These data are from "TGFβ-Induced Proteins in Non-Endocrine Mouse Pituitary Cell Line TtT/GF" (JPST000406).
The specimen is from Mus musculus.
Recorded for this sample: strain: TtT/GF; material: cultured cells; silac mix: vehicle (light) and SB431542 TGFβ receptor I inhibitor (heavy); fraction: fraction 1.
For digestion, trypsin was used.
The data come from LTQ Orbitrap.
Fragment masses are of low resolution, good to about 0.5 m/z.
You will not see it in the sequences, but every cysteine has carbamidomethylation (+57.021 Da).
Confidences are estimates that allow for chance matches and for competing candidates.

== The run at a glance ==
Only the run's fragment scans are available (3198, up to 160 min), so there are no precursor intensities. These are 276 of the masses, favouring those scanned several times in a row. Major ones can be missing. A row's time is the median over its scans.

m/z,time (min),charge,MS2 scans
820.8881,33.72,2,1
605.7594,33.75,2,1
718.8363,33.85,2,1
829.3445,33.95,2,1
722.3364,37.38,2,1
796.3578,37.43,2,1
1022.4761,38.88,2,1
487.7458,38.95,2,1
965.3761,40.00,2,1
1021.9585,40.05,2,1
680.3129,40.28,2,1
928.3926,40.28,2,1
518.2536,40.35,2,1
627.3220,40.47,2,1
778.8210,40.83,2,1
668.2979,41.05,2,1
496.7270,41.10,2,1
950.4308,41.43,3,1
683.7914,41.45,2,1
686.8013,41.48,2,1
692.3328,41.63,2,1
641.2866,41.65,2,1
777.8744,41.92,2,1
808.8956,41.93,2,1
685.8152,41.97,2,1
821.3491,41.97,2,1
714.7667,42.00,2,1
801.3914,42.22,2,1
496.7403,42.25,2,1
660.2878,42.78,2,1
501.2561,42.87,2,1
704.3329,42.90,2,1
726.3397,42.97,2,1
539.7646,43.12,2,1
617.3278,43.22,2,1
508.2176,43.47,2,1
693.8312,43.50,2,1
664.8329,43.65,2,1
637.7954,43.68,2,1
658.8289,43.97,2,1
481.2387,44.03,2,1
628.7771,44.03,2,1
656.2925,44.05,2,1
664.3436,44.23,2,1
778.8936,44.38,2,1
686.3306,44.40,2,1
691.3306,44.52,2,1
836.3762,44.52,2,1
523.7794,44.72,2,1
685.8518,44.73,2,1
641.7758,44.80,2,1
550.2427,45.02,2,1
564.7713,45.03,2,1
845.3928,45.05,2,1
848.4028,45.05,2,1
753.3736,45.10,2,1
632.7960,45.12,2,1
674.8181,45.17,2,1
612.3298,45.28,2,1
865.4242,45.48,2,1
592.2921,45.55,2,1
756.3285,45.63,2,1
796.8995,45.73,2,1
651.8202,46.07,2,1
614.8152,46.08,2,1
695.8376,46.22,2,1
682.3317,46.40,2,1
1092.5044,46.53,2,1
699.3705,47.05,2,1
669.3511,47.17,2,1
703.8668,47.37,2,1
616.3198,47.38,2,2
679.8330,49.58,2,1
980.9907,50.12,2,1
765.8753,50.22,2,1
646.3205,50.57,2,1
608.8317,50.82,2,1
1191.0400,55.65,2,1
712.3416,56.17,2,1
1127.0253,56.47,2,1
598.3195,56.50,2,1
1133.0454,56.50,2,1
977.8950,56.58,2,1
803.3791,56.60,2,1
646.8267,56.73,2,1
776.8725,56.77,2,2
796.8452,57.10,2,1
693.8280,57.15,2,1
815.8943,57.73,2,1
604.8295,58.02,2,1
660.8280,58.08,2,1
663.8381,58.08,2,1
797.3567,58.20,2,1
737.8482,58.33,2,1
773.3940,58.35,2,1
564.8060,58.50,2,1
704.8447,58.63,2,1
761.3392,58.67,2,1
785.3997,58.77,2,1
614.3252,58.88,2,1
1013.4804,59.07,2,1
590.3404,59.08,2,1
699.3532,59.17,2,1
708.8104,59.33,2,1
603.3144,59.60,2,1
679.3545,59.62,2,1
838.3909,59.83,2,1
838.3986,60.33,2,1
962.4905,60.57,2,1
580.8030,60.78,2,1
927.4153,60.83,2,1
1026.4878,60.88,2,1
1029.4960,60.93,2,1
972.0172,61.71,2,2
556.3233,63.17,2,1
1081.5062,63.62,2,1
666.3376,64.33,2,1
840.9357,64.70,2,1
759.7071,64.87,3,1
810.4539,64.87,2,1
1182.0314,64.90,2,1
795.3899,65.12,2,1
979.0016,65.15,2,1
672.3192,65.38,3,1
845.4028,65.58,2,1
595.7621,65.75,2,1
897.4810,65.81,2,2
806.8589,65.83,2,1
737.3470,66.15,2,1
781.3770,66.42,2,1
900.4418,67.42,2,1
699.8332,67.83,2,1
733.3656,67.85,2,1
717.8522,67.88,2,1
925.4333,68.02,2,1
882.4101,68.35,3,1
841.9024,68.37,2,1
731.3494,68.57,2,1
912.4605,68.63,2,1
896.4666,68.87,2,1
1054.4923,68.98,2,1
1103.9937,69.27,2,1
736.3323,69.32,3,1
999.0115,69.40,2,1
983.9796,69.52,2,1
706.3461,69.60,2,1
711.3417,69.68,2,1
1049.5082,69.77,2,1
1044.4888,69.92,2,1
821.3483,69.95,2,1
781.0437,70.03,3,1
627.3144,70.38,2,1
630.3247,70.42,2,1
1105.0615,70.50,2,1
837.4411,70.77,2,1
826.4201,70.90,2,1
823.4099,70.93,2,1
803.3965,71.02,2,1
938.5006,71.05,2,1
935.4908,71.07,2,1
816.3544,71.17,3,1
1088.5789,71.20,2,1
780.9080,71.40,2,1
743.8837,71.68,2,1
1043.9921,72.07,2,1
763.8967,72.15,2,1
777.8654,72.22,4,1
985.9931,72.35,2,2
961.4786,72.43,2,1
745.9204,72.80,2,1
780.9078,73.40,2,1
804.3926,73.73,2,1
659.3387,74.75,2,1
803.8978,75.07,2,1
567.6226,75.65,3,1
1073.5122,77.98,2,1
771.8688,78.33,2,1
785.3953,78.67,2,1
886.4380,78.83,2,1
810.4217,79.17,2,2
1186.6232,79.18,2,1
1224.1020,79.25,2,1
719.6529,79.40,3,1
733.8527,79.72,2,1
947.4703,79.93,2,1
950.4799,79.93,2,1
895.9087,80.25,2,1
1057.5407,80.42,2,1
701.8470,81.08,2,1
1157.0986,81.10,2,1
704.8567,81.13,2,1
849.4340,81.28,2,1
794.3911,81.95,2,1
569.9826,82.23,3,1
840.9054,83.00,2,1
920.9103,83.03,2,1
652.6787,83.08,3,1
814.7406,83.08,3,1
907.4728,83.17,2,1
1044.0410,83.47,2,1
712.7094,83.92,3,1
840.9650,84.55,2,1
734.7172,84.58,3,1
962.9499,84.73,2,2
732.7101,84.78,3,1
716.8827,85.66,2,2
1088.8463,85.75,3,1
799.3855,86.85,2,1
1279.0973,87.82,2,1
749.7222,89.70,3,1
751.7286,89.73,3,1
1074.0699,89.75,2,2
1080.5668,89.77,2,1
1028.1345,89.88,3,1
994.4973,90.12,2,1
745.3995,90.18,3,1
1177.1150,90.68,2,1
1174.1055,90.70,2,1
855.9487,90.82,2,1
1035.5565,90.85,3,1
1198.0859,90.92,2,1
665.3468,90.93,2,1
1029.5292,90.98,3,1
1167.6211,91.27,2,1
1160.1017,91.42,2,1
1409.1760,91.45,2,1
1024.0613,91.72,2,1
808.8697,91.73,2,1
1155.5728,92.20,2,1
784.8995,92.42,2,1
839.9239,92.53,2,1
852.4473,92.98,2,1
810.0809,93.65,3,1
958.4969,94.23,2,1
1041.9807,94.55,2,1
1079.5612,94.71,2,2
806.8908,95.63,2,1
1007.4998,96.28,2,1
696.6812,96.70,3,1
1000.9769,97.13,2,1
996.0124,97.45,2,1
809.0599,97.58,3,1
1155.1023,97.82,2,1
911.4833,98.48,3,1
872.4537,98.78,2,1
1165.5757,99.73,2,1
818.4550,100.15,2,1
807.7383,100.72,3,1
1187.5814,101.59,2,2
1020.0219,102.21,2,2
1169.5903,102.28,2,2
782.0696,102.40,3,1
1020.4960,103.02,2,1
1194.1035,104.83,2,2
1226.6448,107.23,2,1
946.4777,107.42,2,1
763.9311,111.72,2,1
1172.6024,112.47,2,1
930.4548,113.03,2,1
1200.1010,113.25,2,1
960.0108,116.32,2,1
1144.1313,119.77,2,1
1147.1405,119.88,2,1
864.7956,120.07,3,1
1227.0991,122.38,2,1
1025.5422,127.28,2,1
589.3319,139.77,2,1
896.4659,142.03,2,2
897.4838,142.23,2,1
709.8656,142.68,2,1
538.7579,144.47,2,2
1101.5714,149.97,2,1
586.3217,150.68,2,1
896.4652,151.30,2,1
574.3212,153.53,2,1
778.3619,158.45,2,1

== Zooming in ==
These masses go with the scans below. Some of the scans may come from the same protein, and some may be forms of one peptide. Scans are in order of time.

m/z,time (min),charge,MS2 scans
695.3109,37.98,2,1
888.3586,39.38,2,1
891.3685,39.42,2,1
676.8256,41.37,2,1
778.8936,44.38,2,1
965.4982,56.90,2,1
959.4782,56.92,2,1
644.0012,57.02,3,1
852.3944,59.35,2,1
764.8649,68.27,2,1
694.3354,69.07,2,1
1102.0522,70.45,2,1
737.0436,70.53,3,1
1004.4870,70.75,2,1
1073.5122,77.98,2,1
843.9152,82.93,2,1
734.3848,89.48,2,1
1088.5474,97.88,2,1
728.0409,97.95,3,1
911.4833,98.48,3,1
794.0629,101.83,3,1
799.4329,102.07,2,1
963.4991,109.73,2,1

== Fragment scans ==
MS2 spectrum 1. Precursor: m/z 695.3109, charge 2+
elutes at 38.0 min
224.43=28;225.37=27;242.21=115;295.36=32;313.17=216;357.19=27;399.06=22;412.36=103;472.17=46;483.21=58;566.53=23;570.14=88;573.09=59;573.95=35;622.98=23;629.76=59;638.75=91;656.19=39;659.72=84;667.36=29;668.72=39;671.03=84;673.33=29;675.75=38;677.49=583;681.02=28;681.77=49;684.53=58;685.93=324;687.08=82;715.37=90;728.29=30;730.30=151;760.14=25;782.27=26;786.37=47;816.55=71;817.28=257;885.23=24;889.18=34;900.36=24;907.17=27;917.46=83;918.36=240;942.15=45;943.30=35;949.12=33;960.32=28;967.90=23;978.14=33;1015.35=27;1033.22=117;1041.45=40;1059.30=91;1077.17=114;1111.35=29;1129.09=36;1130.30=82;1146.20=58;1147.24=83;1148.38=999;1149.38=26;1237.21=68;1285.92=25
Peak labels:
| m/z | ion |
|---|---|
| 313.17 | y2+ +CK[Label:13C(6)] |
| 412.36 | y3+ +V |
| 483.21 | y4+ +A |
| 570.14 | y5+ +S |
| 730.30 | y6+ +C |
| 817.28 | y7+ +S |
| 918.36 | y8+ +T |
| 1033.22 | y9+ +D |
| 1148.38 | y10+ +D |
| 638.75 | y11++ +Q |
| 242.21 | b2+ +LQ |
| 357.19 | b3+ +D |
| 472.17 | b4+ +D |
| 573.09 | b5+ +T |
| 907.17 | b8+ +SCS |
| 978.14 | b9+ +A |
| 1077.17 | b10+ +V |
| 1237.21 | b11+ +C |
| 900.36 | y8-H2O+ |
| 1015.35 | y9-H2O+ |
| 1130.30 | y10-H2O+ |
| 889.18 | b8-H2O+ |
| 960.32 | b9-H2O+ |
| 1059.30 | b10-H2O+ |
| 685.93 | p-H2O++ |
| 1149.38 | y10+ isotope |
Peptide matches:
- LQDDTSCSAVCK[Label:13C(6)] 99%

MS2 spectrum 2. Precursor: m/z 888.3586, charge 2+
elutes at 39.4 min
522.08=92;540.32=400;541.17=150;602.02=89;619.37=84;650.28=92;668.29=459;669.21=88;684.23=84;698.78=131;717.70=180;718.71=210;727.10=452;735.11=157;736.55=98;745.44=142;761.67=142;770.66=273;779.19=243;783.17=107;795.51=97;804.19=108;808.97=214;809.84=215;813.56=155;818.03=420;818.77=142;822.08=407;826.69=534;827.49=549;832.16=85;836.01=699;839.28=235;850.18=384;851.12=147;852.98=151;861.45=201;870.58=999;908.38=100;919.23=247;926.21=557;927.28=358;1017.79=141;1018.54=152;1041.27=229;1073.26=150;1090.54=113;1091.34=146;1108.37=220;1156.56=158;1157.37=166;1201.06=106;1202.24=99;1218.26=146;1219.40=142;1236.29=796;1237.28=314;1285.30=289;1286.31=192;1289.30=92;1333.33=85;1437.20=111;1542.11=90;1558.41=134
Peak labels:
| m/z | ion |
|---|---|
| 540.32 | y5+ |
| 668.29 | y6+ +K |
| 839.28 | y8+ +GN |
| 926.21 | y9+ +S |
| 1041.27 | y10+ +D |
| 1156.56 | y11+ +D |
| 1285.30 | y12+ +E |
| 779.19 | y15++ +GSQ |
| 735.11 | b7+ |
| 850.18 | b8+ +D |
| 1108.37 | b11+ +SGN |
| 1236.29 | b12+ +K |
| 1333.33 | b13+ +P |
| 522.08 | y5-H2O+ |
| 650.28 | y6-H2O+ |
| 908.38 | y9-H2O+ |
| 602.02 | b6-H2O+ |
| 832.16 | b8-H2O+ |
| 919.23 | b9-H2O+ |
| 1091.34 | b11-NH3+ |
| 1218.26 | b12-H2O+ |
| 836.01 | b16++ or y16-H2O++ |
| 541.17 | y5+ isotope |
| 669.21 | y6+ isotope |
| 851.12 | b8+ isotope |
| 927.28 | y9+ isotope |
| 1237.28 | b12+ isotope |
| 1286.31 | y12+ isotope |
Peptide matches:
- SMGSQEDDSGNKPSSYS 99%

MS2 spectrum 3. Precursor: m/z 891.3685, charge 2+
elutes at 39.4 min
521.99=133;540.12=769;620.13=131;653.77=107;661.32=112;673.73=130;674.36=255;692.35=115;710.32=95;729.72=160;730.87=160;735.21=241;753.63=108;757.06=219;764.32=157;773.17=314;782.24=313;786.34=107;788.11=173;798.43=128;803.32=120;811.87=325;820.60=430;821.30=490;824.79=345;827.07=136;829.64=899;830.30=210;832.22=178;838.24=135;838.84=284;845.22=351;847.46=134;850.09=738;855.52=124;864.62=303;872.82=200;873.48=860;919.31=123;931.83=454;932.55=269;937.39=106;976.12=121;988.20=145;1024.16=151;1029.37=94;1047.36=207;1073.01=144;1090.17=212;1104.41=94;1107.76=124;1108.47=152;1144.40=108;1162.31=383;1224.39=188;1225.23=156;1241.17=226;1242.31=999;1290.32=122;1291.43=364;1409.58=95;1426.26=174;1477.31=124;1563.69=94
Against scan 2, the neutral mass is about 6.02 Da heavier. Recurring here: scan 2's b7+, b8+, b11+ and y5+. Moved by the same mass: scan 2's b12+ to 1242.31, y6+ to 674.36, y8+ to 845.22, y9+ to 932.55, y10+ to 1047.36.
Peak labels:
| m/z | ion |
|---|---|
| 540.12 | y5+ |
| 674.36 | y6+ +K[Label:13C(6)] |
| 788.11 | y7+ +N |
| 845.22 | y8+ +G |
| 932.55 | y9+ +S |
| 1047.36 | y10+ +D |
| 1162.31 | y11+ +D |
| 1291.43 | y12+ +E |
| 710.32 | y13++ +Q |
| 753.63 | y14++ +S |
| 1563.69 | y15+ +G |
| 782.24 | y15++ |
| 620.13 | b6+ |
| 735.21 | b7+ +D |
| 850.09 | b8+ +D |
| 937.39 | b9+ +S |
| 1108.47 | b11+ +GN |
| 1242.31 | b12+ +K[Label:13C(6)] |
| 1029.37 | y10-H2O+ |
| 1144.40 | y11-H2O+ |
| 832.22 | b8-H2O+ |
| 919.31 | b9-H2O+ |
| 976.12 | b10-H2O+ |
| 1090.17 | b11-H2O+ |
| 1224.39 | b12-H2O+ |
| 838.84 | b16++ or y16-H2O++ |
| 1225.23 | b12-H2O+ isotope |
Peptide matches:
- SMGSQEDDSGNK[Label:13C(6)]PSSYS 99%

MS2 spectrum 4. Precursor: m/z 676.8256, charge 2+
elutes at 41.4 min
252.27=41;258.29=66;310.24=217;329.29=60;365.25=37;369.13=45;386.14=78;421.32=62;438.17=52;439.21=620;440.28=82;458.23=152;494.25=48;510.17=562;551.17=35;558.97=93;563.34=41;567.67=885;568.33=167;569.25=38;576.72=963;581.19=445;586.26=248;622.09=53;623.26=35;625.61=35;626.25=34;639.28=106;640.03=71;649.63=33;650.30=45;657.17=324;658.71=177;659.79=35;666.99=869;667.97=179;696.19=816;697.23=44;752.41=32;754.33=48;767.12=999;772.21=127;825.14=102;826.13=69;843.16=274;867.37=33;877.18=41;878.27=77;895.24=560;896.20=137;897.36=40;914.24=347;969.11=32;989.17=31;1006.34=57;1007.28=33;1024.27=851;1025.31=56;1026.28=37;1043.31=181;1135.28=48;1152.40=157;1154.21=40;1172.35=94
Peak labels:
| m/z | ion |
|---|---|
| 310.24 | y2+ +ER[Label:13C(6)] |
| 439.21 | y3+ +E |
| 510.17 | y4+ +A |
| 581.19 | y5+ +A |
| 696.19 | y6+ +D |
| 767.12 | y7+ +A |
| 895.24 | y8+ +Q |
| 1024.27 | y9+ +E |
| 1152.40 | y10+ +Q |
| 576.72 | y10++ |
| 458.23 | b4+ |
| 586.26 | b5+ +Q |
| 657.17 | b6+ +A |
| 772.21 | b7+ +D |
| 843.16 | b8+ +A |
| 914.24 | b9+ +A |
| 1043.31 | b10+ +E |
| 1172.35 | b11+ +E |
| 877.18 | y8-H2O+ |
| 878.27 | y8-NH3+ |
| 1006.34 | y9-H2O+ |
| 1135.28 | y10-NH3+ |
| 639.28 | b6-H2O+ |
| 754.33 | b7-H2O+ |
| 825.14 | b8-H2O+ |
| 440.28 | y3+ isotope |
| 697.23 | y6+ isotope |
Peptide matches:
- SLQEQADAAEER[Label:13C(6)] 99%

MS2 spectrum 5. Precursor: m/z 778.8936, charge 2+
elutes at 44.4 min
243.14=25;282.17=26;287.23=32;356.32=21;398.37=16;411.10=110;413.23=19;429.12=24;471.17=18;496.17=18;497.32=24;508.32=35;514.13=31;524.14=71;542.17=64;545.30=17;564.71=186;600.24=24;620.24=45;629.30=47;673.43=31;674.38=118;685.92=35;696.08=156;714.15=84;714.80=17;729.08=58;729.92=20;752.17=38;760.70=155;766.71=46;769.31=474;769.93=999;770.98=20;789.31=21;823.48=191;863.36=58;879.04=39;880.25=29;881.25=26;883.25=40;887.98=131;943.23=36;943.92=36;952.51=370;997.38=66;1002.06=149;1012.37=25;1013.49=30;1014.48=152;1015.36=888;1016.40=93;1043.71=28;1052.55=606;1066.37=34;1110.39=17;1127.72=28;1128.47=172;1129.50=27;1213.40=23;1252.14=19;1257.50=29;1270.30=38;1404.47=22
Peak labels:
| m/z | ion |
|---|---|
| 287.23 | y2+ +K[Label:13C(6)]K[Label:13C(6)] |
| 545.30 | y4+ +EE |
| 674.38 | y5+ +E |
| 789.31 | y6+ +D |
| 1015.36 | y8+ +PE |
| 508.32 | y8++ |
| 1128.47 | y9+ +L |
| 564.71 | y9++ |
| 1257.50 | y10+ +E |
| 629.30 | y10++ |
| 685.92 | y11++ +L |
| 714.15 | y12++ +G |
| 429.12 | b4+ |
| 542.17 | b5+ +L |
| 883.25 | b8+ +PED |
| 1012.37 | b9+ +E |
| 1270.30 | b11+ +EE |
| 1404.47 | b12+ +K[Label:13C(6)] |
| 997.38 | y8-H2O+ |
| 1110.39 | y9-H2O+ |
| 282.17 | b3-H2O+ |
| 411.10 | b4-H2O+ |
| 524.14 | b5-H2O+ |
| 514.13 | a5+ |
| 769.93 | p-H2O++ |
| 1016.40 | y8+ isotope |
| 1129.50 | y9+ isotope |
Peptide matches:
- EGLELPEDEEEK[Label:13C(6)]K[Label:13C(6)] 99%

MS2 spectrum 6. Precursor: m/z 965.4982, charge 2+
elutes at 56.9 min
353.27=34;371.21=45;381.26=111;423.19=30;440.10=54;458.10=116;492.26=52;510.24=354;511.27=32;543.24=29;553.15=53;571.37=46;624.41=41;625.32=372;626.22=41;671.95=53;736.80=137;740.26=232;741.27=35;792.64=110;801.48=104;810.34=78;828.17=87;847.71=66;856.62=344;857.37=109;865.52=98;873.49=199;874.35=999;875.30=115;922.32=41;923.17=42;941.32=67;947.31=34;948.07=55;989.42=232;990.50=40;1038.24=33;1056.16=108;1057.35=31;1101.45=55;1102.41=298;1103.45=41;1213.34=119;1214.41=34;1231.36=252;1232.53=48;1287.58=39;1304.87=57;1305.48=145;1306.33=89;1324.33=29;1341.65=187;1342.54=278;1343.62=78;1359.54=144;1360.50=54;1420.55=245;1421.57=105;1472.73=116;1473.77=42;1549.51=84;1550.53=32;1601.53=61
Peak labels:
| m/z | ion |
|---|---|
| 381.26 | y3+ +SLR[Label:13C(6)] |
| 510.24 | y4+ +E |
| 625.32 | y5+ +D |
| 740.26 | y6+ +D |
| 874.35 | y7+ +K[Label:13C(6)] |
| 989.42 | y8+ +D |
| 1102.41 | y9+ +L |
| 1231.36 | y10+ +E |
| 1359.54 | y11+ +Q |
| 1472.73 | y12+ +I |
| 736.80 | y12++ |
| 1601.53 | y13+ +E |
| 801.48 | y13++ |
| 865.52 | y14++ +Q |
| 458.10 | b4+ |
| 571.37 | b5+ +I |
| 828.17 | b7+ +QE |
| 941.32 | b8+ +L |
| 1056.16 | b9+ +D |
| 1305.48 | b11+ +K[Label:13C(6)]D |
| 1420.55 | b12+ +D |
| 1549.51 | b13+ +E |
| 492.26 | y4-H2O+ |
| 857.37 | y7-NH3+ |
| 1341.65 | y11-H2O+ |
| 1342.54 | y11-NH3+ |
| 856.62 | y14-H2O++ |
| 440.10 | b4-H2O+ |
| 553.15 | b5-H2O+ |
| 810.34 | b7-H2O+ |
| 1287.58 | b11-H2O+ |
| 543.24 | a5+ |
| 511.27 | y4+ isotope |
| 626.22 | y5+ isotope |
| 741.27 | y6+ isotope |
| 875.30 | y7+ isotope |
| 990.50 | y8+ isotope |
| 1057.35 | b9+ isotope |
| 1103.45 | y9+ isotope |
| 1232.53 | y10+ isotope |
| 1306.33 | b11+ isotope |
| 1343.62 | y11-NH3+ isotope |
| 1360.50 | y11+ isotope |
| 1421.57 | b12+ isotope |
| 1473.77 | y12+ isotope |
| 1550.53 | b13+ isotope |
Peptide matches:
- SIQEIQELDK[Label:13C(6)]DDESLR[Label:13C(6)] 99%

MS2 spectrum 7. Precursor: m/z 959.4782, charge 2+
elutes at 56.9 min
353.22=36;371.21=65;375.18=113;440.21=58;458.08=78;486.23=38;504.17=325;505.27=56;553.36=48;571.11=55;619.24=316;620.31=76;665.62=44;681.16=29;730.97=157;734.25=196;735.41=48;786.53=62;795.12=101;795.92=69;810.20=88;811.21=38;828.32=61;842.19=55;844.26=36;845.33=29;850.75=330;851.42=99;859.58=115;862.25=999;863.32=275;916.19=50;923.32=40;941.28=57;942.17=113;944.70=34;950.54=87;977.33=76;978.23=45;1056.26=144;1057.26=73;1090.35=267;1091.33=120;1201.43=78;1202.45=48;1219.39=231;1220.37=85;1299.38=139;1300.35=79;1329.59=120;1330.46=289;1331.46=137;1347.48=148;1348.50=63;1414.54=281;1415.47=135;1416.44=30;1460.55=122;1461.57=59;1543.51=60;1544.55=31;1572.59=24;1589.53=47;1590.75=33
Against scan 6, this peptide measures about 12.04 Da lighter. Recurring here: that scan's b4+, b5+, b7+, b8+ and b9+. Moved by the same mass: scan 6's y7+ to 862.25, y8+ to 977.33, y9+ to 1090.35, y10+ to 1219.39, y11+ to 1347.48.
Peak labels:
| m/z | ion |
|---|---|
| 375.18 | y3+ +SLR |
| 504.17 | y4+ +E |
| 619.24 | y5+ +D |
| 734.25 | y6+ +D |
| 862.25 | y7+ +K |
| 977.33 | y8+ +D |
| 1090.35 | y9+ +L |
| 1219.39 | y10+ +E |
| 1347.48 | y11+ +Q |
| 1460.55 | y12+ +I |
| 730.97 | y12++ |
| 1589.53 | y13+ +E |
| 795.12 | y13++ |
| 859.58 | y14++ +Q |
| 458.08 | b4+ |
| 571.11 | b5+ +I |
| 828.32 | b7+ +QE |
| 941.28 | b8+ +L |
| 1056.26 | b9+ +D |
| 1299.38 | b11+ +KD |
| 1414.54 | b12+ +D |
| 1543.51 | b13+ +E |
| 486.23 | y4-H2O+ |
| 844.26 | y7-H2O+ |
| 1201.43 | y10-H2O+ |
| 1330.46 | y11-NH3+ |
| 1572.59 | y13-NH3+ |
| 850.75 | y14-H2O++ |
| 681.16 | b6-H2O+ |
| 810.20 | b7-H2O+ |
| 923.32 | b8-H2O+ |
| 950.54 | p-H2O++ |
| 505.27 | y4+ isotope |
| 620.31 | y5+ isotope |
| 735.41 | y6+ isotope |
| 863.32 | y7+ isotope |
| 978.23 | y8+ isotope |
| 1057.26 | b9+ isotope |
| 1091.33 | y9+ isotope |
| 1220.37 | y10+ isotope |
| 1300.35 | b11+ isotope |
| 1331.46 | y11-NH3+ isotope |
| 1348.50 | y11+ isotope |
| 1415.47 | b12+ isotope |
| 1461.57 | y12+ isotope |
| 1544.55 | b13+ isotope |
Peptide matches:
- SIQEIQELDKDDESLR 99%

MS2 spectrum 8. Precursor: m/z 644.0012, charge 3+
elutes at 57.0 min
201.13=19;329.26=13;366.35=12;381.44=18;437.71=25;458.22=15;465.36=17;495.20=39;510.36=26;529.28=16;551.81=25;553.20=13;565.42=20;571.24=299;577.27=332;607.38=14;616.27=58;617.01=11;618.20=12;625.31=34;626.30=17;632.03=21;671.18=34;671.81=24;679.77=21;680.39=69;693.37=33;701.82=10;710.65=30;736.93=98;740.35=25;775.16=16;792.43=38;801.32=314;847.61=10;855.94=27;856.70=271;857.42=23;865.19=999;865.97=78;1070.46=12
The same neutral mass as scan 6, at another charge and at about the same time. Recurring here: that scan's b5+, y4+, y5+, y6+, y12++, y13++ and y14++.
Peak labels:
| m/z | ion |
|---|---|
| 510.36 | y4+ |
| 625.31 | y5+ +D |
| 740.35 | y6+ +D |
| 437.71 | y7++ +K[Label:13C(6)] |
| 495.20 | y8++ +D |
| 551.81 | y9++ +L |
| 616.27 | y10++ +E |
| 680.39 | y11++ +Q |
| 736.93 | y12++ +I |
| 801.32 | y13++ +E |
| 865.19 | y14++ +Q |
| 577.27 | y14+++ |
| 571.24 | b5+ |
| 857.42 | y7-NH3+ |
| 792.43 | y13-H2O++ |
| 856.70 | y14-H2O++ |
| 626.30 | y5+ isotope |
Peptide matches:
- SIQEIQELDK[Label:13C(6)]DDESLR[Label:13C(6)] 99%

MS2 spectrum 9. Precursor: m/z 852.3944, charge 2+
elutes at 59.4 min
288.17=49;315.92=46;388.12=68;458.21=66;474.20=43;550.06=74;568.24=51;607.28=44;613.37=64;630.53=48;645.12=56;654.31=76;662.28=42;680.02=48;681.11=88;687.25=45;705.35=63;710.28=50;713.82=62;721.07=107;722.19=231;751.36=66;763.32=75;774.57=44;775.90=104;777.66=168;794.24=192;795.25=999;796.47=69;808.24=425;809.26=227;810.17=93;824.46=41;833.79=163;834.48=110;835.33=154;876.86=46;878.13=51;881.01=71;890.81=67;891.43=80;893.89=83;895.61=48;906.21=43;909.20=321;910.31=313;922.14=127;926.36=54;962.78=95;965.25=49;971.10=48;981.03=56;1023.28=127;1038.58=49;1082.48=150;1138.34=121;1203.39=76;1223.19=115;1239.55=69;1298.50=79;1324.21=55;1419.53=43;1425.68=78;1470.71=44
Peak labels:
| m/z | ion |
|---|---|
| 795.25 | y7+ |
| 910.31 | y8+ +D |
| 1023.28 | y9+ +L |
| 1138.34 | y10+ +D |
| 1239.55 | y11+ +T |
| 681.11 | b6+ |
| 794.24 | b7+ +L |
| 909.20 | b8+ +D |
| 1223.19 | b11+ +PGC |
| 1419.53 | b13-H2O+ |
Peptide matches:
- FMADTDLDPGCTLNK[Label:13C(6)] 99%

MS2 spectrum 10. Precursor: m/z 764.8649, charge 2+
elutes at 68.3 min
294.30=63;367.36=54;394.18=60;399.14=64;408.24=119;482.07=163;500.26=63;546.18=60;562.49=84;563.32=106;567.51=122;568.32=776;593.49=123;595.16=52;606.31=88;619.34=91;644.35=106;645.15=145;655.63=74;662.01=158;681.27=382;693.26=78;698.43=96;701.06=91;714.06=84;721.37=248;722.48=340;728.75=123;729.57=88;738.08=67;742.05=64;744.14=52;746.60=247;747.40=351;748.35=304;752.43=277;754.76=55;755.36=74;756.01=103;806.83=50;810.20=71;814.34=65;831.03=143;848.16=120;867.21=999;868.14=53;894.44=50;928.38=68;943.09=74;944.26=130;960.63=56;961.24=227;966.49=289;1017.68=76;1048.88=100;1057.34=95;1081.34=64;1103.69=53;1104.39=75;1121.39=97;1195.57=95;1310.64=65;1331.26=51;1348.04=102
Peak labels:
| m/z | ion |
|---|---|
| 294.30 | y2+ +LR[Label:13C(6)] |
| 408.24 | y3+ +N |
| 568.32 | y4+ +C |
| 681.27 | y5+ +L |
| 752.43 | y6+ +A |
| 867.21 | y7+ +D |
| 966.49 | y8+ +V |
| 1081.34 | y9+ +D |
| 1195.57 | y10+ +N |
| 1310.64 | y11+ +D |
| 563.32 | b5+ |
| 662.01 | b6+ +V |
| 848.16 | b8+ +DA |
| 961.24 | b9+ +L |
| 1121.39 | b10+ +C |
| 546.18 | b5-NH3+ |
| 644.35 | b6-H2O+ |
| 645.15 | b6-NH3+ |
| 944.26 | b9-NH3+ |
| 1104.39 | b10-NH3+ |
| 756.01 | p-H2O++ |
| 868.14 | y7+ isotope |
Peptide matches:
- AFDNDVDALCNLR[Label:13C(6)] 99%

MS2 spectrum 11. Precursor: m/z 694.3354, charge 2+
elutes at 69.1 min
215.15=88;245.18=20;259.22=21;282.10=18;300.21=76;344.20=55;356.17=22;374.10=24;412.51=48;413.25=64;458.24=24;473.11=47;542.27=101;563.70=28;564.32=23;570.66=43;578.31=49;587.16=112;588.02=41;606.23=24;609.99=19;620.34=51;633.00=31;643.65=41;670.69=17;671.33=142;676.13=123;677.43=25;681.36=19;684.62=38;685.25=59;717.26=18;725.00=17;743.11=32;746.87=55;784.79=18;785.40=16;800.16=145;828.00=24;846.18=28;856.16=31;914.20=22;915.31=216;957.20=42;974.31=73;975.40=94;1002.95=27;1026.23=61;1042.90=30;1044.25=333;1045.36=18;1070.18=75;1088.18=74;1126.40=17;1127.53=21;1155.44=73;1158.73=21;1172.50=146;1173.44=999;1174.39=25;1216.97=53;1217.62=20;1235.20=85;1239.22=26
Peak labels:
| m/z | ion |
|---|---|
| 300.21 | y2+ +FK[Label:13C(6)] |
| 413.25 | y3+ +L |
| 542.27 | y4+ +E |
| 671.33 | y5+ +E |
| 800.16 | y6+ +E |
| 915.31 | y7+ +D |
| 458.24 | y7++ |
| 1044.25 | y8+ +E |
| 1173.44 | y9+ +E |
| 587.16 | y9++ |
| 215.15 | b2+ +TL |
| 344.20 | b3+ +E |
| 473.11 | b4+ +E |
| 717.26 | b6+ +DE |
| 846.18 | b7+ +E |
| 975.40 | b8+ +E |
| 1235.20 | b10+ +LF |
| 1155.44 | y9-H2O+ |
| 957.20 | b8-H2O+ |
| 685.25 | p-H2O++ |
| 1045.36 | y8+ isotope |
| 1174.39 | y9+ isotope |
Peptide matches:
- TLEEDEEELFK[Label:13C(6)] 99%

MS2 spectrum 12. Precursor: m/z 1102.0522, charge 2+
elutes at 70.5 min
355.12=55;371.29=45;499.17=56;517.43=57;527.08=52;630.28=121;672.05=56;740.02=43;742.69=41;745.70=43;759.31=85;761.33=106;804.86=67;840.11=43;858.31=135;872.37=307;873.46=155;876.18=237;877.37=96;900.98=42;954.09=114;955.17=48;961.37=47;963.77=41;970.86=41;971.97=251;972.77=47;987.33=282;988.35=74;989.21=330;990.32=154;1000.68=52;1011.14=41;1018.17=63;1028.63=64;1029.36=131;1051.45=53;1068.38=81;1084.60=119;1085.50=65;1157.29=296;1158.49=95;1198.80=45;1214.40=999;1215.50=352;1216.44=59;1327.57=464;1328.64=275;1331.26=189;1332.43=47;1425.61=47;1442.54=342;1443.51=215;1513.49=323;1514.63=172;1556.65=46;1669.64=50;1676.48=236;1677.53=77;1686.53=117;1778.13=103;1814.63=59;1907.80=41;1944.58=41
Peak labels:
| m/z | ion |
|---|---|
| 630.28 | y5+ |
| 872.37 | y7+ +NQ |
| 987.33 | y8+ +D |
| 1157.29 | y10+ +GL |
| 1214.40 | y11+ +G |
| 1327.57 | y12+ +I |
| 1442.54 | y13+ +D |
| 1513.49 | y14+ +A |
| 1676.48 | y15+ +Y |
| 954.09 | y17++ +ET |
| 527.08 | b5+ |
| 761.33 | b7+ +YA |
| 876.18 | b8+ +D |
| 989.21 | b9+ +I |
| 1331.26 | b13+ |
| 1686.53 | b16+ +NQI |
| 1814.63 | b17+ +Q |
| 1425.61 | y13-NH3+ |
| 672.05 | b6-H2O+ |
| 858.31 | b8-H2O+ |
| 1029.36 | b10-NH3+ |
| 1556.65 | b15-NH3+ |
| 1669.64 | b16-NH3+ |
| 961.37 | a9+ |
| 873.46 | y7+ isotope |
| 877.37 | b8+ isotope |
| 988.35 | y8+ isotope |
| 990.32 | b9+ isotope |
| 1158.49 | y10+ isotope |
| 1215.50 | y11+ isotope |
| 1328.64 | y12+ isotope |
| 1332.43 | b13+ isotope |
| 1443.51 | y13+ isotope |
| 1514.63 | y14+ isotope |
| 1677.53 | y15+ isotope |
Peptide matches:
- APQETYADIGGLDNQIQEIK 99%

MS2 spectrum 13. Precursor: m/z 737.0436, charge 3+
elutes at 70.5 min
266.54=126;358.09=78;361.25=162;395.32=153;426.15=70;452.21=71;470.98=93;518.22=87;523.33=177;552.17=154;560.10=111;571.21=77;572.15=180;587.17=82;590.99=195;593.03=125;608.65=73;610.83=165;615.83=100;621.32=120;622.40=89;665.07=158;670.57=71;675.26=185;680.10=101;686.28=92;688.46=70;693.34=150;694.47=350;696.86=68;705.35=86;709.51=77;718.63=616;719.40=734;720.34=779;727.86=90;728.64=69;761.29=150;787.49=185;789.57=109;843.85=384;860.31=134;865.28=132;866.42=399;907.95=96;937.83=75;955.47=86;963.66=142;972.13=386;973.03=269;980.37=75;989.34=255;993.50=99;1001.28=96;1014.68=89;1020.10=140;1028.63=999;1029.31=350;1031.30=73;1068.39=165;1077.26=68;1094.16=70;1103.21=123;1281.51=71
Relative to scan 12, this peptide measures about 6.02 Da heavier. Shared peaks include scan 12's b7+ and b9+. Moved by the same mass: that scan's y8+ to 993.50.
Peak labels:
| m/z | ion |
|---|---|
| 395.32 | y3+ +EIK[Label:13C(6)] |
| 523.33 | y4+ +Q |
| 993.50 | y8+ |
| 610.83 | y11++ +GGL |
| 426.15 | b4+ |
| 761.29 | b7+ +TYA |
| 989.34 | b9+ +DI |
| 552.17 | b11++ +GG |
| 608.65 | b12++ +L |
| 787.49 | b15++ +DNQ |
| 843.85 | b16++ +I |
| 907.95 | b17++ +Q |
| 972.13 | b18++ +E |
| 1029.31 | b19++ +I |
| 963.66 | b18-H2O++ |
| 1020.10 | b19-H2O++ |
Peptide matches:
- APQETYADIGGLDNQIQEIK[Label:13C(6)] 90%

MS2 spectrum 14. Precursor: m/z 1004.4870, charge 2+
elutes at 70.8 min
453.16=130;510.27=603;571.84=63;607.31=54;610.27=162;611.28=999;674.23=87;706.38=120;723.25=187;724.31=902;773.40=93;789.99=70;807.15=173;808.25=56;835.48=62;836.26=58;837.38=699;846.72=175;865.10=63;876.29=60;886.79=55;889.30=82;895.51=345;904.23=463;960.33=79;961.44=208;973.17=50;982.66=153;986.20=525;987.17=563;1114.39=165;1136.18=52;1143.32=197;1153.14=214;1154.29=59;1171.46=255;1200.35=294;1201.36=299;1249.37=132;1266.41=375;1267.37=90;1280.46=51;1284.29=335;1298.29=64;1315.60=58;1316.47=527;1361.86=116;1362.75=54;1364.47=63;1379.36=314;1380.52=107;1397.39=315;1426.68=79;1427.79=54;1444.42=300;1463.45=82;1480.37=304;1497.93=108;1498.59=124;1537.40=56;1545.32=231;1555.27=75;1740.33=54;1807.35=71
Peak labels:
| m/z | ion |
|---|---|
| 453.16 | y4+ |
| 510.27 | y5+ +G |
| 611.28 | y6+ +T |
| 724.31 | y7+ +L |
| 837.38 | y8+ +L |
| 1114.39 | y10+ +NY |
| 1201.36 | y11+ +S |
| 1316.47 | y12+ +D |
| 1444.42 | y13+ +Q |
| 723.25 | y13++ |
| 1545.32 | y14+ +T |
| 773.40 | y14++ |
| 846.72 | y15++ +F |
| 904.23 | y16++ +D |
| 807.15 | b7+ |
| 1171.46 | b10+ +SNY |
| 1284.29 | b11+ +L |
| 1397.39 | b12+ +L |
| 1498.59 | b13+ +T |
| 1298.29 | y12-H2O+ |
| 1426.68 | y13-H2O+ |
| 674.23 | b6-H2O+ |
| 789.99 | b7-NH3+ |
| 876.29 | b8-H2O+ |
| 1153.14 | b10-H2O+ |
| 1266.41 | b11-H2O+ |
| 1379.36 | b12-H2O+ |
| 1537.40 | b14-H2O+ |
| 1143.32 | a10+ |
| 808.25 | b7+ isotope |
| 1427.79 | y13-H2O+ isotope |
Peptide matches:
- TVDFTQDSNYLLTGGQDK[Label:13C(6)] 99%

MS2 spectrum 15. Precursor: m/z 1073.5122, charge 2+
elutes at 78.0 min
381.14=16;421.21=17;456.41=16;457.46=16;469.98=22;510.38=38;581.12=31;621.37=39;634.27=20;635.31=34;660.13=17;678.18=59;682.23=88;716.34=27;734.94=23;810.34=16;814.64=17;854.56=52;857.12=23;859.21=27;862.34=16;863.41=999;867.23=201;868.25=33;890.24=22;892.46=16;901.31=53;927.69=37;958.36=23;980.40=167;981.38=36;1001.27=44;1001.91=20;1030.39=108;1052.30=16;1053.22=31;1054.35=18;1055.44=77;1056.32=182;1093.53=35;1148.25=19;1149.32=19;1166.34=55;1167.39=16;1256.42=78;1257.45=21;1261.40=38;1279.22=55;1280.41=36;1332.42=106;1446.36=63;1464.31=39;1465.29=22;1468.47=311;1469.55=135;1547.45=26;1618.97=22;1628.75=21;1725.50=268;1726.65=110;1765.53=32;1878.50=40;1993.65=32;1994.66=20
Peak labels:
| m/z | ion |
|---|---|
| 381.14 | y3+ +IDK[Label:13C(6)] |
| 581.12 | y5+ +AE |
| 682.23 | y6+ +T |
| 810.34 | y7+ +Q |
| 867.23 | y8+ +G |
| 980.40 | y9+ +L |
| 1093.53 | y10+ +I |
| 1256.42 | y11+ +Y |
| 1468.47 | y13+ +PD |
| 734.94 | y13++ |
| 1628.75 | y14+ +C |
| 1725.50 | y15+ +P |
| 863.41 | y15++ |
| 927.69 | y16++ +E |
| 1001.27 | y17++ +F |
| 678.18 | b6+ |
| 890.24 | b8+ +PD |
| 1053.22 | b9+ +Y |
| 1166.34 | b10+ +I |
| 1279.22 | b11+ +L |
| 1464.31 | b13+ +GQ |
| 1765.53 | b16+ +TAE |
| 1878.50 | b17+ +I |
| 1993.65 | b18+ +D |
| 1148.25 | b10-H2O+ |
| 1261.40 | b11-H2O+ |
| 1446.36 | b13-H2O+ |
| 1547.45 | b14-H2O+ |
| 868.25 | y8+ isotope |
| 981.38 | y9+ isotope |
| 1054.35 | b9+ isotope |
| 1167.39 | b10+ isotope |
| 1257.45 | y11+ isotope |
| 1280.41 | b11+ isotope |
| 1465.29 | b13+ isotope |
| 1469.55 | y13+ isotope |
| 1726.65 | y15+ isotope |
| 1994.66 | b18+ isotope |
Peptide matches:
- GSFEPCPDYILGQTAEIDK[Label:13C(6)] 99%

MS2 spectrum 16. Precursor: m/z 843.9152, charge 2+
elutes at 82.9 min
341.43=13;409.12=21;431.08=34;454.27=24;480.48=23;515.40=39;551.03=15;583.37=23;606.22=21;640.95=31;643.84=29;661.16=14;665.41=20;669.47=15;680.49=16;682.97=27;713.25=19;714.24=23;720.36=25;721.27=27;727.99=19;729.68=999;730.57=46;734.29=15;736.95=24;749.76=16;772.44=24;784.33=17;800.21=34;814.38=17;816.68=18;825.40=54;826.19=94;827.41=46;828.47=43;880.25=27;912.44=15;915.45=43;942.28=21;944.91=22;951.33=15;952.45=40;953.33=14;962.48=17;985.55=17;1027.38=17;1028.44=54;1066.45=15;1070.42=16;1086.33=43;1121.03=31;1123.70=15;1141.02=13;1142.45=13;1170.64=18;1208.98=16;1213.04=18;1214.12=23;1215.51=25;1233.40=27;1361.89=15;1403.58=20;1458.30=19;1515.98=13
Peak labels:
| m/z | ion |
|---|---|
| 454.27 | y4+ |
| 583.37 | y5+ +E |
| 714.24 | y6+ +M |
| 915.45 | y8+ +SN |
| 1028.44 | y9+ +L |
| 729.68 | y13++ |
| 772.44 | b7+ |
| 1233.40 | b11+ |
| 1215.51 | b11-H2O+ |
Peptide matches:
- EVPFADLSNMEIGMK[Label:13C(6)] 99%

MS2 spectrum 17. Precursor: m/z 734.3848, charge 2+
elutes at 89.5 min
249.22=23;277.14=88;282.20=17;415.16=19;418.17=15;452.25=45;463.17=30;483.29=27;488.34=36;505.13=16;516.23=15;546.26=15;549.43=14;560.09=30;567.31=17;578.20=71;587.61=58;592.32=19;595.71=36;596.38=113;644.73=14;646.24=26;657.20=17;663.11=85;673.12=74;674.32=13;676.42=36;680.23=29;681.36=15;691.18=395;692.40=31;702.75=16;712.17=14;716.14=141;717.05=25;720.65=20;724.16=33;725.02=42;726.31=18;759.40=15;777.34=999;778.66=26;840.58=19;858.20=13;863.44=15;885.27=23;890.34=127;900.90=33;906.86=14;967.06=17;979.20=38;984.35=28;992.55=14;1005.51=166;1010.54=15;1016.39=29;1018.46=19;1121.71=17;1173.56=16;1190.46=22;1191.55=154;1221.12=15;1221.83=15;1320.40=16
Peak labels:
| m/z | ion |
|---|---|
| 452.25 | y4+ |
| 680.23 | y6+ +LD |
| 777.34 | y7+ +P |
| 890.34 | y8+ +L |
| 1005.51 | y9+ +D |
| 1191.55 | y10+ +W |
| 596.38 | y10++ |
| 463.17 | b3+ +FEW |
| 578.20 | b4+ +D |
| 691.18 | b5+ +L |
| 1016.39 | b8+ +PLD |
| 560.09 | b4-H2O+ |
| 673.12 | b5-H2O+ |
| 249.22 | a2+ |
| 663.11 | a5+ |
| 277.14 | b2+ or y2-NH3+ |
| 674.32 | b5-H2O+ isotope |
| 681.36 | y6+ isotope |
Peptide matches:
- FEWDLPLDGTLR[Label:13C(6)] 99%

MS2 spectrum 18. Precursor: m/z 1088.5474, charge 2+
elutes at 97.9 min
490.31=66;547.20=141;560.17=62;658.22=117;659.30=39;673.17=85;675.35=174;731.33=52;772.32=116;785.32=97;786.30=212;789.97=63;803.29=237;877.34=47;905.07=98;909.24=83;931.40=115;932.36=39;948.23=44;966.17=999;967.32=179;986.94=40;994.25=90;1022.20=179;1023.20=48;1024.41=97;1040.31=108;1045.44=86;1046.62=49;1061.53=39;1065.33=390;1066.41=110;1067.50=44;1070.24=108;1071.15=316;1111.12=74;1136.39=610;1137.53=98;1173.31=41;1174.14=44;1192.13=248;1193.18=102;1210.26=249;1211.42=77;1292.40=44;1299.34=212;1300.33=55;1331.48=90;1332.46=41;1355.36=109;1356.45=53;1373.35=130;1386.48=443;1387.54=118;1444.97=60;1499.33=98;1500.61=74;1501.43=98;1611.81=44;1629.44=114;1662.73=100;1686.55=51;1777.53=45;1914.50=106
Peak labels:
| m/z | ion |
|---|---|
| 547.20 | y5+ |
| 675.35 | y6+ +Q |
| 803.29 | y7+ +Q |
| 966.17 | y8+ +Y |
| 1065.33 | y9+ +V |
| 1136.39 | y10+ +A |
| 1299.34 | y11+ +Y |
| 1386.48 | y12+ +S |
| 1499.33 | y13+ +L |
| 1662.73 | y14+ +Y |
| 1777.53 | y15+ +D |
| 877.34 | b8+ |
| 1040.31 | b9+ +Y |
| 1111.12 | b10+ +A |
| 1210.26 | b11+ +V |
| 1373.35 | b12+ +Y |
| 1501.43 | b13+ +Q |
| 1629.44 | b14+ +Q |
| 1686.55 | b15+ +G |
| 1914.50 | b17+ +DL |
| 658.22 | y6-NH3+ |
| 786.30 | y7-NH3+ |
| 948.23 | y8-H2O+ |
| 772.32 | b7-H2O+ |
| 1022.20 | b9-H2O+ |
| 1355.36 | b12-H2O+ |
| 967.32 | y8+ isotope |
| 1023.20 | b9-H2O+ isotope |
| 1066.41 | y9+ isotope |
| 1137.53 | y10+ isotope |
| 1211.42 | b11+ isotope |
| 1300.33 | y11+ isotope |
| 1356.45 | b12-H2O+ isotope |
| 1387.54 | y12+ isotope |
Peptide matches:
- VSVLDYLSYAVYQQGDLDK 99%

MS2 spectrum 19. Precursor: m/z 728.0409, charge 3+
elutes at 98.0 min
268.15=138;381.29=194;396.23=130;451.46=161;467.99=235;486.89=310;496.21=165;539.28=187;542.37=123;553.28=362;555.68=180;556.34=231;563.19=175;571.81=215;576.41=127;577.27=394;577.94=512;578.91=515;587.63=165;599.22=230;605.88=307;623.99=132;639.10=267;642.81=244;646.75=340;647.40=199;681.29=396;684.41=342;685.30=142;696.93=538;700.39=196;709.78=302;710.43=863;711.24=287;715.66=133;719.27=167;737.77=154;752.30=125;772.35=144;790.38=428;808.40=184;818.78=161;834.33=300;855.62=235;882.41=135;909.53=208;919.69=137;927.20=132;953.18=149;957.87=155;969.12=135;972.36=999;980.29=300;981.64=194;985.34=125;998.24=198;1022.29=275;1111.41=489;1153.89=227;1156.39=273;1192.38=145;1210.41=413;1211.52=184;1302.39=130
Against scan 18, this peptide measures about 6.02 Da heavier. The peaks in common include scan 18's b10+ and b11+. Moved by the same mass: scan 18's y5+ to 553.28, y6+ to 681.29, y8+ to 972.36.
Peak labels:
| m/z | ion |
|---|---|
| 268.15 | y2+ +DK[Label:13C(6)] |
| 381.29 | y3+ +L |
| 496.21 | y4+ +D |
| 553.28 | y5+ +G |
| 681.29 | y6+ +Q |
| 972.36 | y8+ +YQ |
| 486.89 | y8++ |
| 571.81 | y10++ +AV |
| 696.93 | y12++ +SY |
| 790.38 | b7+ |
| 1111.41 | b10+ +SYA |
| 556.34 | b10++ |
| 1210.41 | b11+ +V |
| 605.88 | b11++ |
| 957.87 | b17++ |
| 772.35 | b7-H2O+ |
| 1211.52 | b11+ isotope |
Peptide matches:
- VSVLDYLSYAVYQQGDLDK[Label:13C(6)] 99%

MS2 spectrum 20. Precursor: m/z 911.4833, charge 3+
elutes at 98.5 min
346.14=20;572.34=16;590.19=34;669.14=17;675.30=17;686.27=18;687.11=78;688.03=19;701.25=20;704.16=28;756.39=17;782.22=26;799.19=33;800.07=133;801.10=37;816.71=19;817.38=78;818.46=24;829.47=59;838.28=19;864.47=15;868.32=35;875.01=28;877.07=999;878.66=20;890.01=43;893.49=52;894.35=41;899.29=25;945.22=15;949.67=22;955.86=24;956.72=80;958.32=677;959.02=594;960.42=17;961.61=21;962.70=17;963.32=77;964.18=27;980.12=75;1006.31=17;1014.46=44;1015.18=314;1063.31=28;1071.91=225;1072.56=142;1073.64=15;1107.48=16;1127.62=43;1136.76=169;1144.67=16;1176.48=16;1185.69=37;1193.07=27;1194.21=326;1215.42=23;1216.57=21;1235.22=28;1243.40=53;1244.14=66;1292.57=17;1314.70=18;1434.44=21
Peak labels:
| m/z | ion |
|---|---|
| 877.07 | y16++ |
| 959.02 | y17++ +Y |
| 1015.18 | y18++ +L |
| 1072.56 | y19++ +N |
| 1136.76 | y20++ +E |
| 1194.21 | y21++ +D |
| 346.14 | b3+ +MDV |
| 590.19 | b5+ +DE |
| 704.16 | b6+ +N |
| 817.38 | b7+ +L |
| 963.32 | b8-NH3+ |
| 818.46 | b7+ isotope |
| 964.18 | b8-NH3+ isotope |
Peptide matches:
- MDVDENLYPDLLVGSLSDHIVLLR[Label:13C(6)] 99%

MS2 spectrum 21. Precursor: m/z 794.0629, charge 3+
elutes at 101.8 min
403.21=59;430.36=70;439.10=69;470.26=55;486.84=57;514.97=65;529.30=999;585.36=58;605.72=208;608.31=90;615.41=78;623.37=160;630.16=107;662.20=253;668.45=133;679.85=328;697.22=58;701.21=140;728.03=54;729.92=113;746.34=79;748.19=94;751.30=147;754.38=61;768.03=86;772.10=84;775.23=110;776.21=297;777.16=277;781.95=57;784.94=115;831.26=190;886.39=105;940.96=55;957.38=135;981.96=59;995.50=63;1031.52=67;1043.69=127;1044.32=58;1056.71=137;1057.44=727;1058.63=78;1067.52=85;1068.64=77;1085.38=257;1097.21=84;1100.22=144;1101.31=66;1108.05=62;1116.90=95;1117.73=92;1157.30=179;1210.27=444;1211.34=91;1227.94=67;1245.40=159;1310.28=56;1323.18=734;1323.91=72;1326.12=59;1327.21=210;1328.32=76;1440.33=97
Peak labels:
| m/z | ion |
|---|---|
| 668.45 | y5+ |
| 831.26 | y6+ +Y |
| 1057.44 | y8+ +PE |
| 529.30 | y8++ |
| 1067.52 | y17++ |
| 1097.21 | b9+ |
| 1210.27 | b10+ +L |
| 605.72 | b10++ |
| 1323.18 | b11+ +I |
| 662.20 | b11++ |
| 775.23 | b13++ +PE |
| 1043.69 | b17++ |
| 1100.22 | b18++ +I |
| 1058.63 | y8+ isotope |
| 1211.34 | b10+ isotope |
Peptide matches:
- VFIMDSCDELIPEYLNFIR[Label:13C(6)] 90%

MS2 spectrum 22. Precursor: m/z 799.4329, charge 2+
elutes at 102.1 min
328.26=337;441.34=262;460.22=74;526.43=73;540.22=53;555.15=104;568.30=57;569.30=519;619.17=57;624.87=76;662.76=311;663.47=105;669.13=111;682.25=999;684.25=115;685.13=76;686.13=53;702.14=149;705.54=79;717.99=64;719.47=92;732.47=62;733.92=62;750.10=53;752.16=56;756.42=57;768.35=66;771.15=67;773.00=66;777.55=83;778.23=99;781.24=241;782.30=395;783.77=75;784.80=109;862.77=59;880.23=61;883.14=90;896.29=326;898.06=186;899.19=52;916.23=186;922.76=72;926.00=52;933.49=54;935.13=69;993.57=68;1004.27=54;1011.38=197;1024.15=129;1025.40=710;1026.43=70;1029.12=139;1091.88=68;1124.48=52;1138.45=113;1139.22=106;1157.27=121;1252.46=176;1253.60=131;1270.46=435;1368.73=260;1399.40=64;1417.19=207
Peak labels:
| m/z | ion |
|---|---|
| 328.26 | y2+ +FR[Label:13C(6)] |
| 441.34 | y3+ +L |
| 569.30 | y4+ +Q |
| 682.25 | y5+ +L |
| 896.29 | y7+ +TI |
| 1025.40 | y8+ +E |
| 1138.45 | y9+ +I |
| 1368.73 | y11+ +DD |
| 460.22 | b4+ |
| 702.14 | b6+ +IE |
| 916.23 | b8+ +TI |
| 1029.12 | b9+ +L |
| 1157.27 | b10+ +Q |
| 1270.46 | b11+ +L |
| 778.23 | y6-NH3+ |
| 555.15 | b5-H2O+ |
| 684.25 | b6-H2O+ |
| 898.06 | b8-H2O+ |
| 1011.38 | b9-H2O+ |
| 1252.46 | b11-H2O+ |
| 1399.40 | b12-H2O+ |
| 1026.43 | y8+ isotope |
Peptide matches:
- TQDDIETILQLFR[Label:13C(6)] 99%

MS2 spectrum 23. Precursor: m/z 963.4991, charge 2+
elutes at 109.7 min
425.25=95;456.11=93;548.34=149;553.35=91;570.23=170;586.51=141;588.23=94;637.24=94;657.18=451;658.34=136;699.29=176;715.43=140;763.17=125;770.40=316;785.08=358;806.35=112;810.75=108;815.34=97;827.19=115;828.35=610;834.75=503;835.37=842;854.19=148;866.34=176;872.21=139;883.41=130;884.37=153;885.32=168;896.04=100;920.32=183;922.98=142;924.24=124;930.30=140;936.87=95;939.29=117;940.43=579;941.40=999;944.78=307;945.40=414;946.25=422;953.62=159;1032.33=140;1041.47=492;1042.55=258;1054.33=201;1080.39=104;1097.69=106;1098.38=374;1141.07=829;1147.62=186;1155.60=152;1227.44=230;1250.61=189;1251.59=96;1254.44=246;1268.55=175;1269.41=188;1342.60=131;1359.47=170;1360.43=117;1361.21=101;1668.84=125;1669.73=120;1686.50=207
Peak labels:
| m/z | ion |
|---|---|
| 456.11 | y4+ |
| 570.23 | y5+ +N |
| 699.29 | y6+ +E |
| 828.35 | y7+ +E |
| 941.40 | y8+ +I |
| 1054.33 | y9+ +I |
| 1141.07 | y10+ +S |
| 1254.44 | y11+ +I |
| 785.08 | b7+ |
| 872.21 | b8+ +S |
| 1098.38 | b10+ +II |
| 1227.44 | b11+ +E |
| 1686.50 | b15+ |
| 924.24 | y8-NH3+ |
| 854.19 | b8-H2O+ |
| 1080.39 | b10-H2O+ |
Peptide matches:
- AIVDCIISIIEENSESK[Label:13C(6)] 99%

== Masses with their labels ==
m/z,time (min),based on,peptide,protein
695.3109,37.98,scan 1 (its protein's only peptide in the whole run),LQDDTSCSAVCK[Label:13C(6)],Tspan31 (rests on one peptide)
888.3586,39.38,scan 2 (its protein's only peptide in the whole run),SMGSQEDDSGNKPSSYS,Cops3 (rests on one peptide)
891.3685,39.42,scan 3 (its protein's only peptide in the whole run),SMGSQEDDSGNK[Label:13C(6)]PSSYS,Cops3 (rests on one peptide)
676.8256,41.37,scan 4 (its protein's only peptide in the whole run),SLQEQADAAEER[Label:13C(6)],Tpm1 (rests on one peptide)
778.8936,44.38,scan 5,EGLELPEDEEEK[Label:13C(6)]K[Label:13C(6)],Hsp90ab1 (or a close relative)
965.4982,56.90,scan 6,SIQEIQELDK[Label:13C(6)]DDESLR[Label:13C(6)],Arhgdia
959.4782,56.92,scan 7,SIQEIQELDKDDESLR,Arhgdia
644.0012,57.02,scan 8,SIQEIQELDK[Label:13C(6)]DDESLR[Label:13C(6)],Arhgdia
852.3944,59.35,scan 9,FMADTDLDPGCTLNK[Label:13C(6)],Tars1
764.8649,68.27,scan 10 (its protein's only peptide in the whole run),AFDNDVDALCNLR[Label:13C(6)],Pccb (rests on one peptide)
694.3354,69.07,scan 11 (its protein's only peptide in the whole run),TLEEDEEELFK[Label:13C(6)],Ranbp1 (rests on one peptide)
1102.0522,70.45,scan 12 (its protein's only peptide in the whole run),APQETYADIGGLDNQIQEIK,Psmc1 (rests on one peptide)
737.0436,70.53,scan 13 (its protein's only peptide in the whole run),APQETYADIGGLDNQIQEIK[Label:13C(6)],Psmc1 (rests on one peptide)
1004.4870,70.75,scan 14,TVDFTQDSNYLLTGGQDK[Label:13C(6)],Strap
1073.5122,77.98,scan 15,GSFEPCPDYILGQTAEIDK[Label:13C(6)],Lrrfip1
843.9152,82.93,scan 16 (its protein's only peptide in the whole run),EVPFADLSNMEIGMK[Label:13C(6)],Ilk (rests on one peptide)
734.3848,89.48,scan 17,FEWDLPLDGTLR[Label:13C(6)],Esyt1
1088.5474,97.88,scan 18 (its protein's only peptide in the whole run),VSVLDYLSYAVYQQGDLDK,P4ha1 (rests on one peptide)
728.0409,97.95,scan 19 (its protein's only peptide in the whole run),VSVLDYLSYAVYQQGDLDK[Label:13C(6)],P4ha1 (rests on one peptide)
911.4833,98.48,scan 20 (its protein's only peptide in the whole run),MDVDENLYPDLLVGSLSDHIVLLR[Label:13C(6)],Itga3 (rests on one peptide)
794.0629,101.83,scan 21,VFIMDSCDELIPEYLNFIR[Label:13C(6)],Hsp90ab1
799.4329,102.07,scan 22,TQDDIETILQLFR[Label:13C(6)],Kank2
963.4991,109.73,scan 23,AIVDCIISIIEENSESK[Label:13C(6)],Copg1

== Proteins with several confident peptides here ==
- Scans 5 and 21: 2 peptides of Heat shock protein HSP 90-beta (Hsp90ab1, P11499). These scans cover residues 360-378 and 539-551 of its 724 residues. 1 of the peptides could also come from a close relative.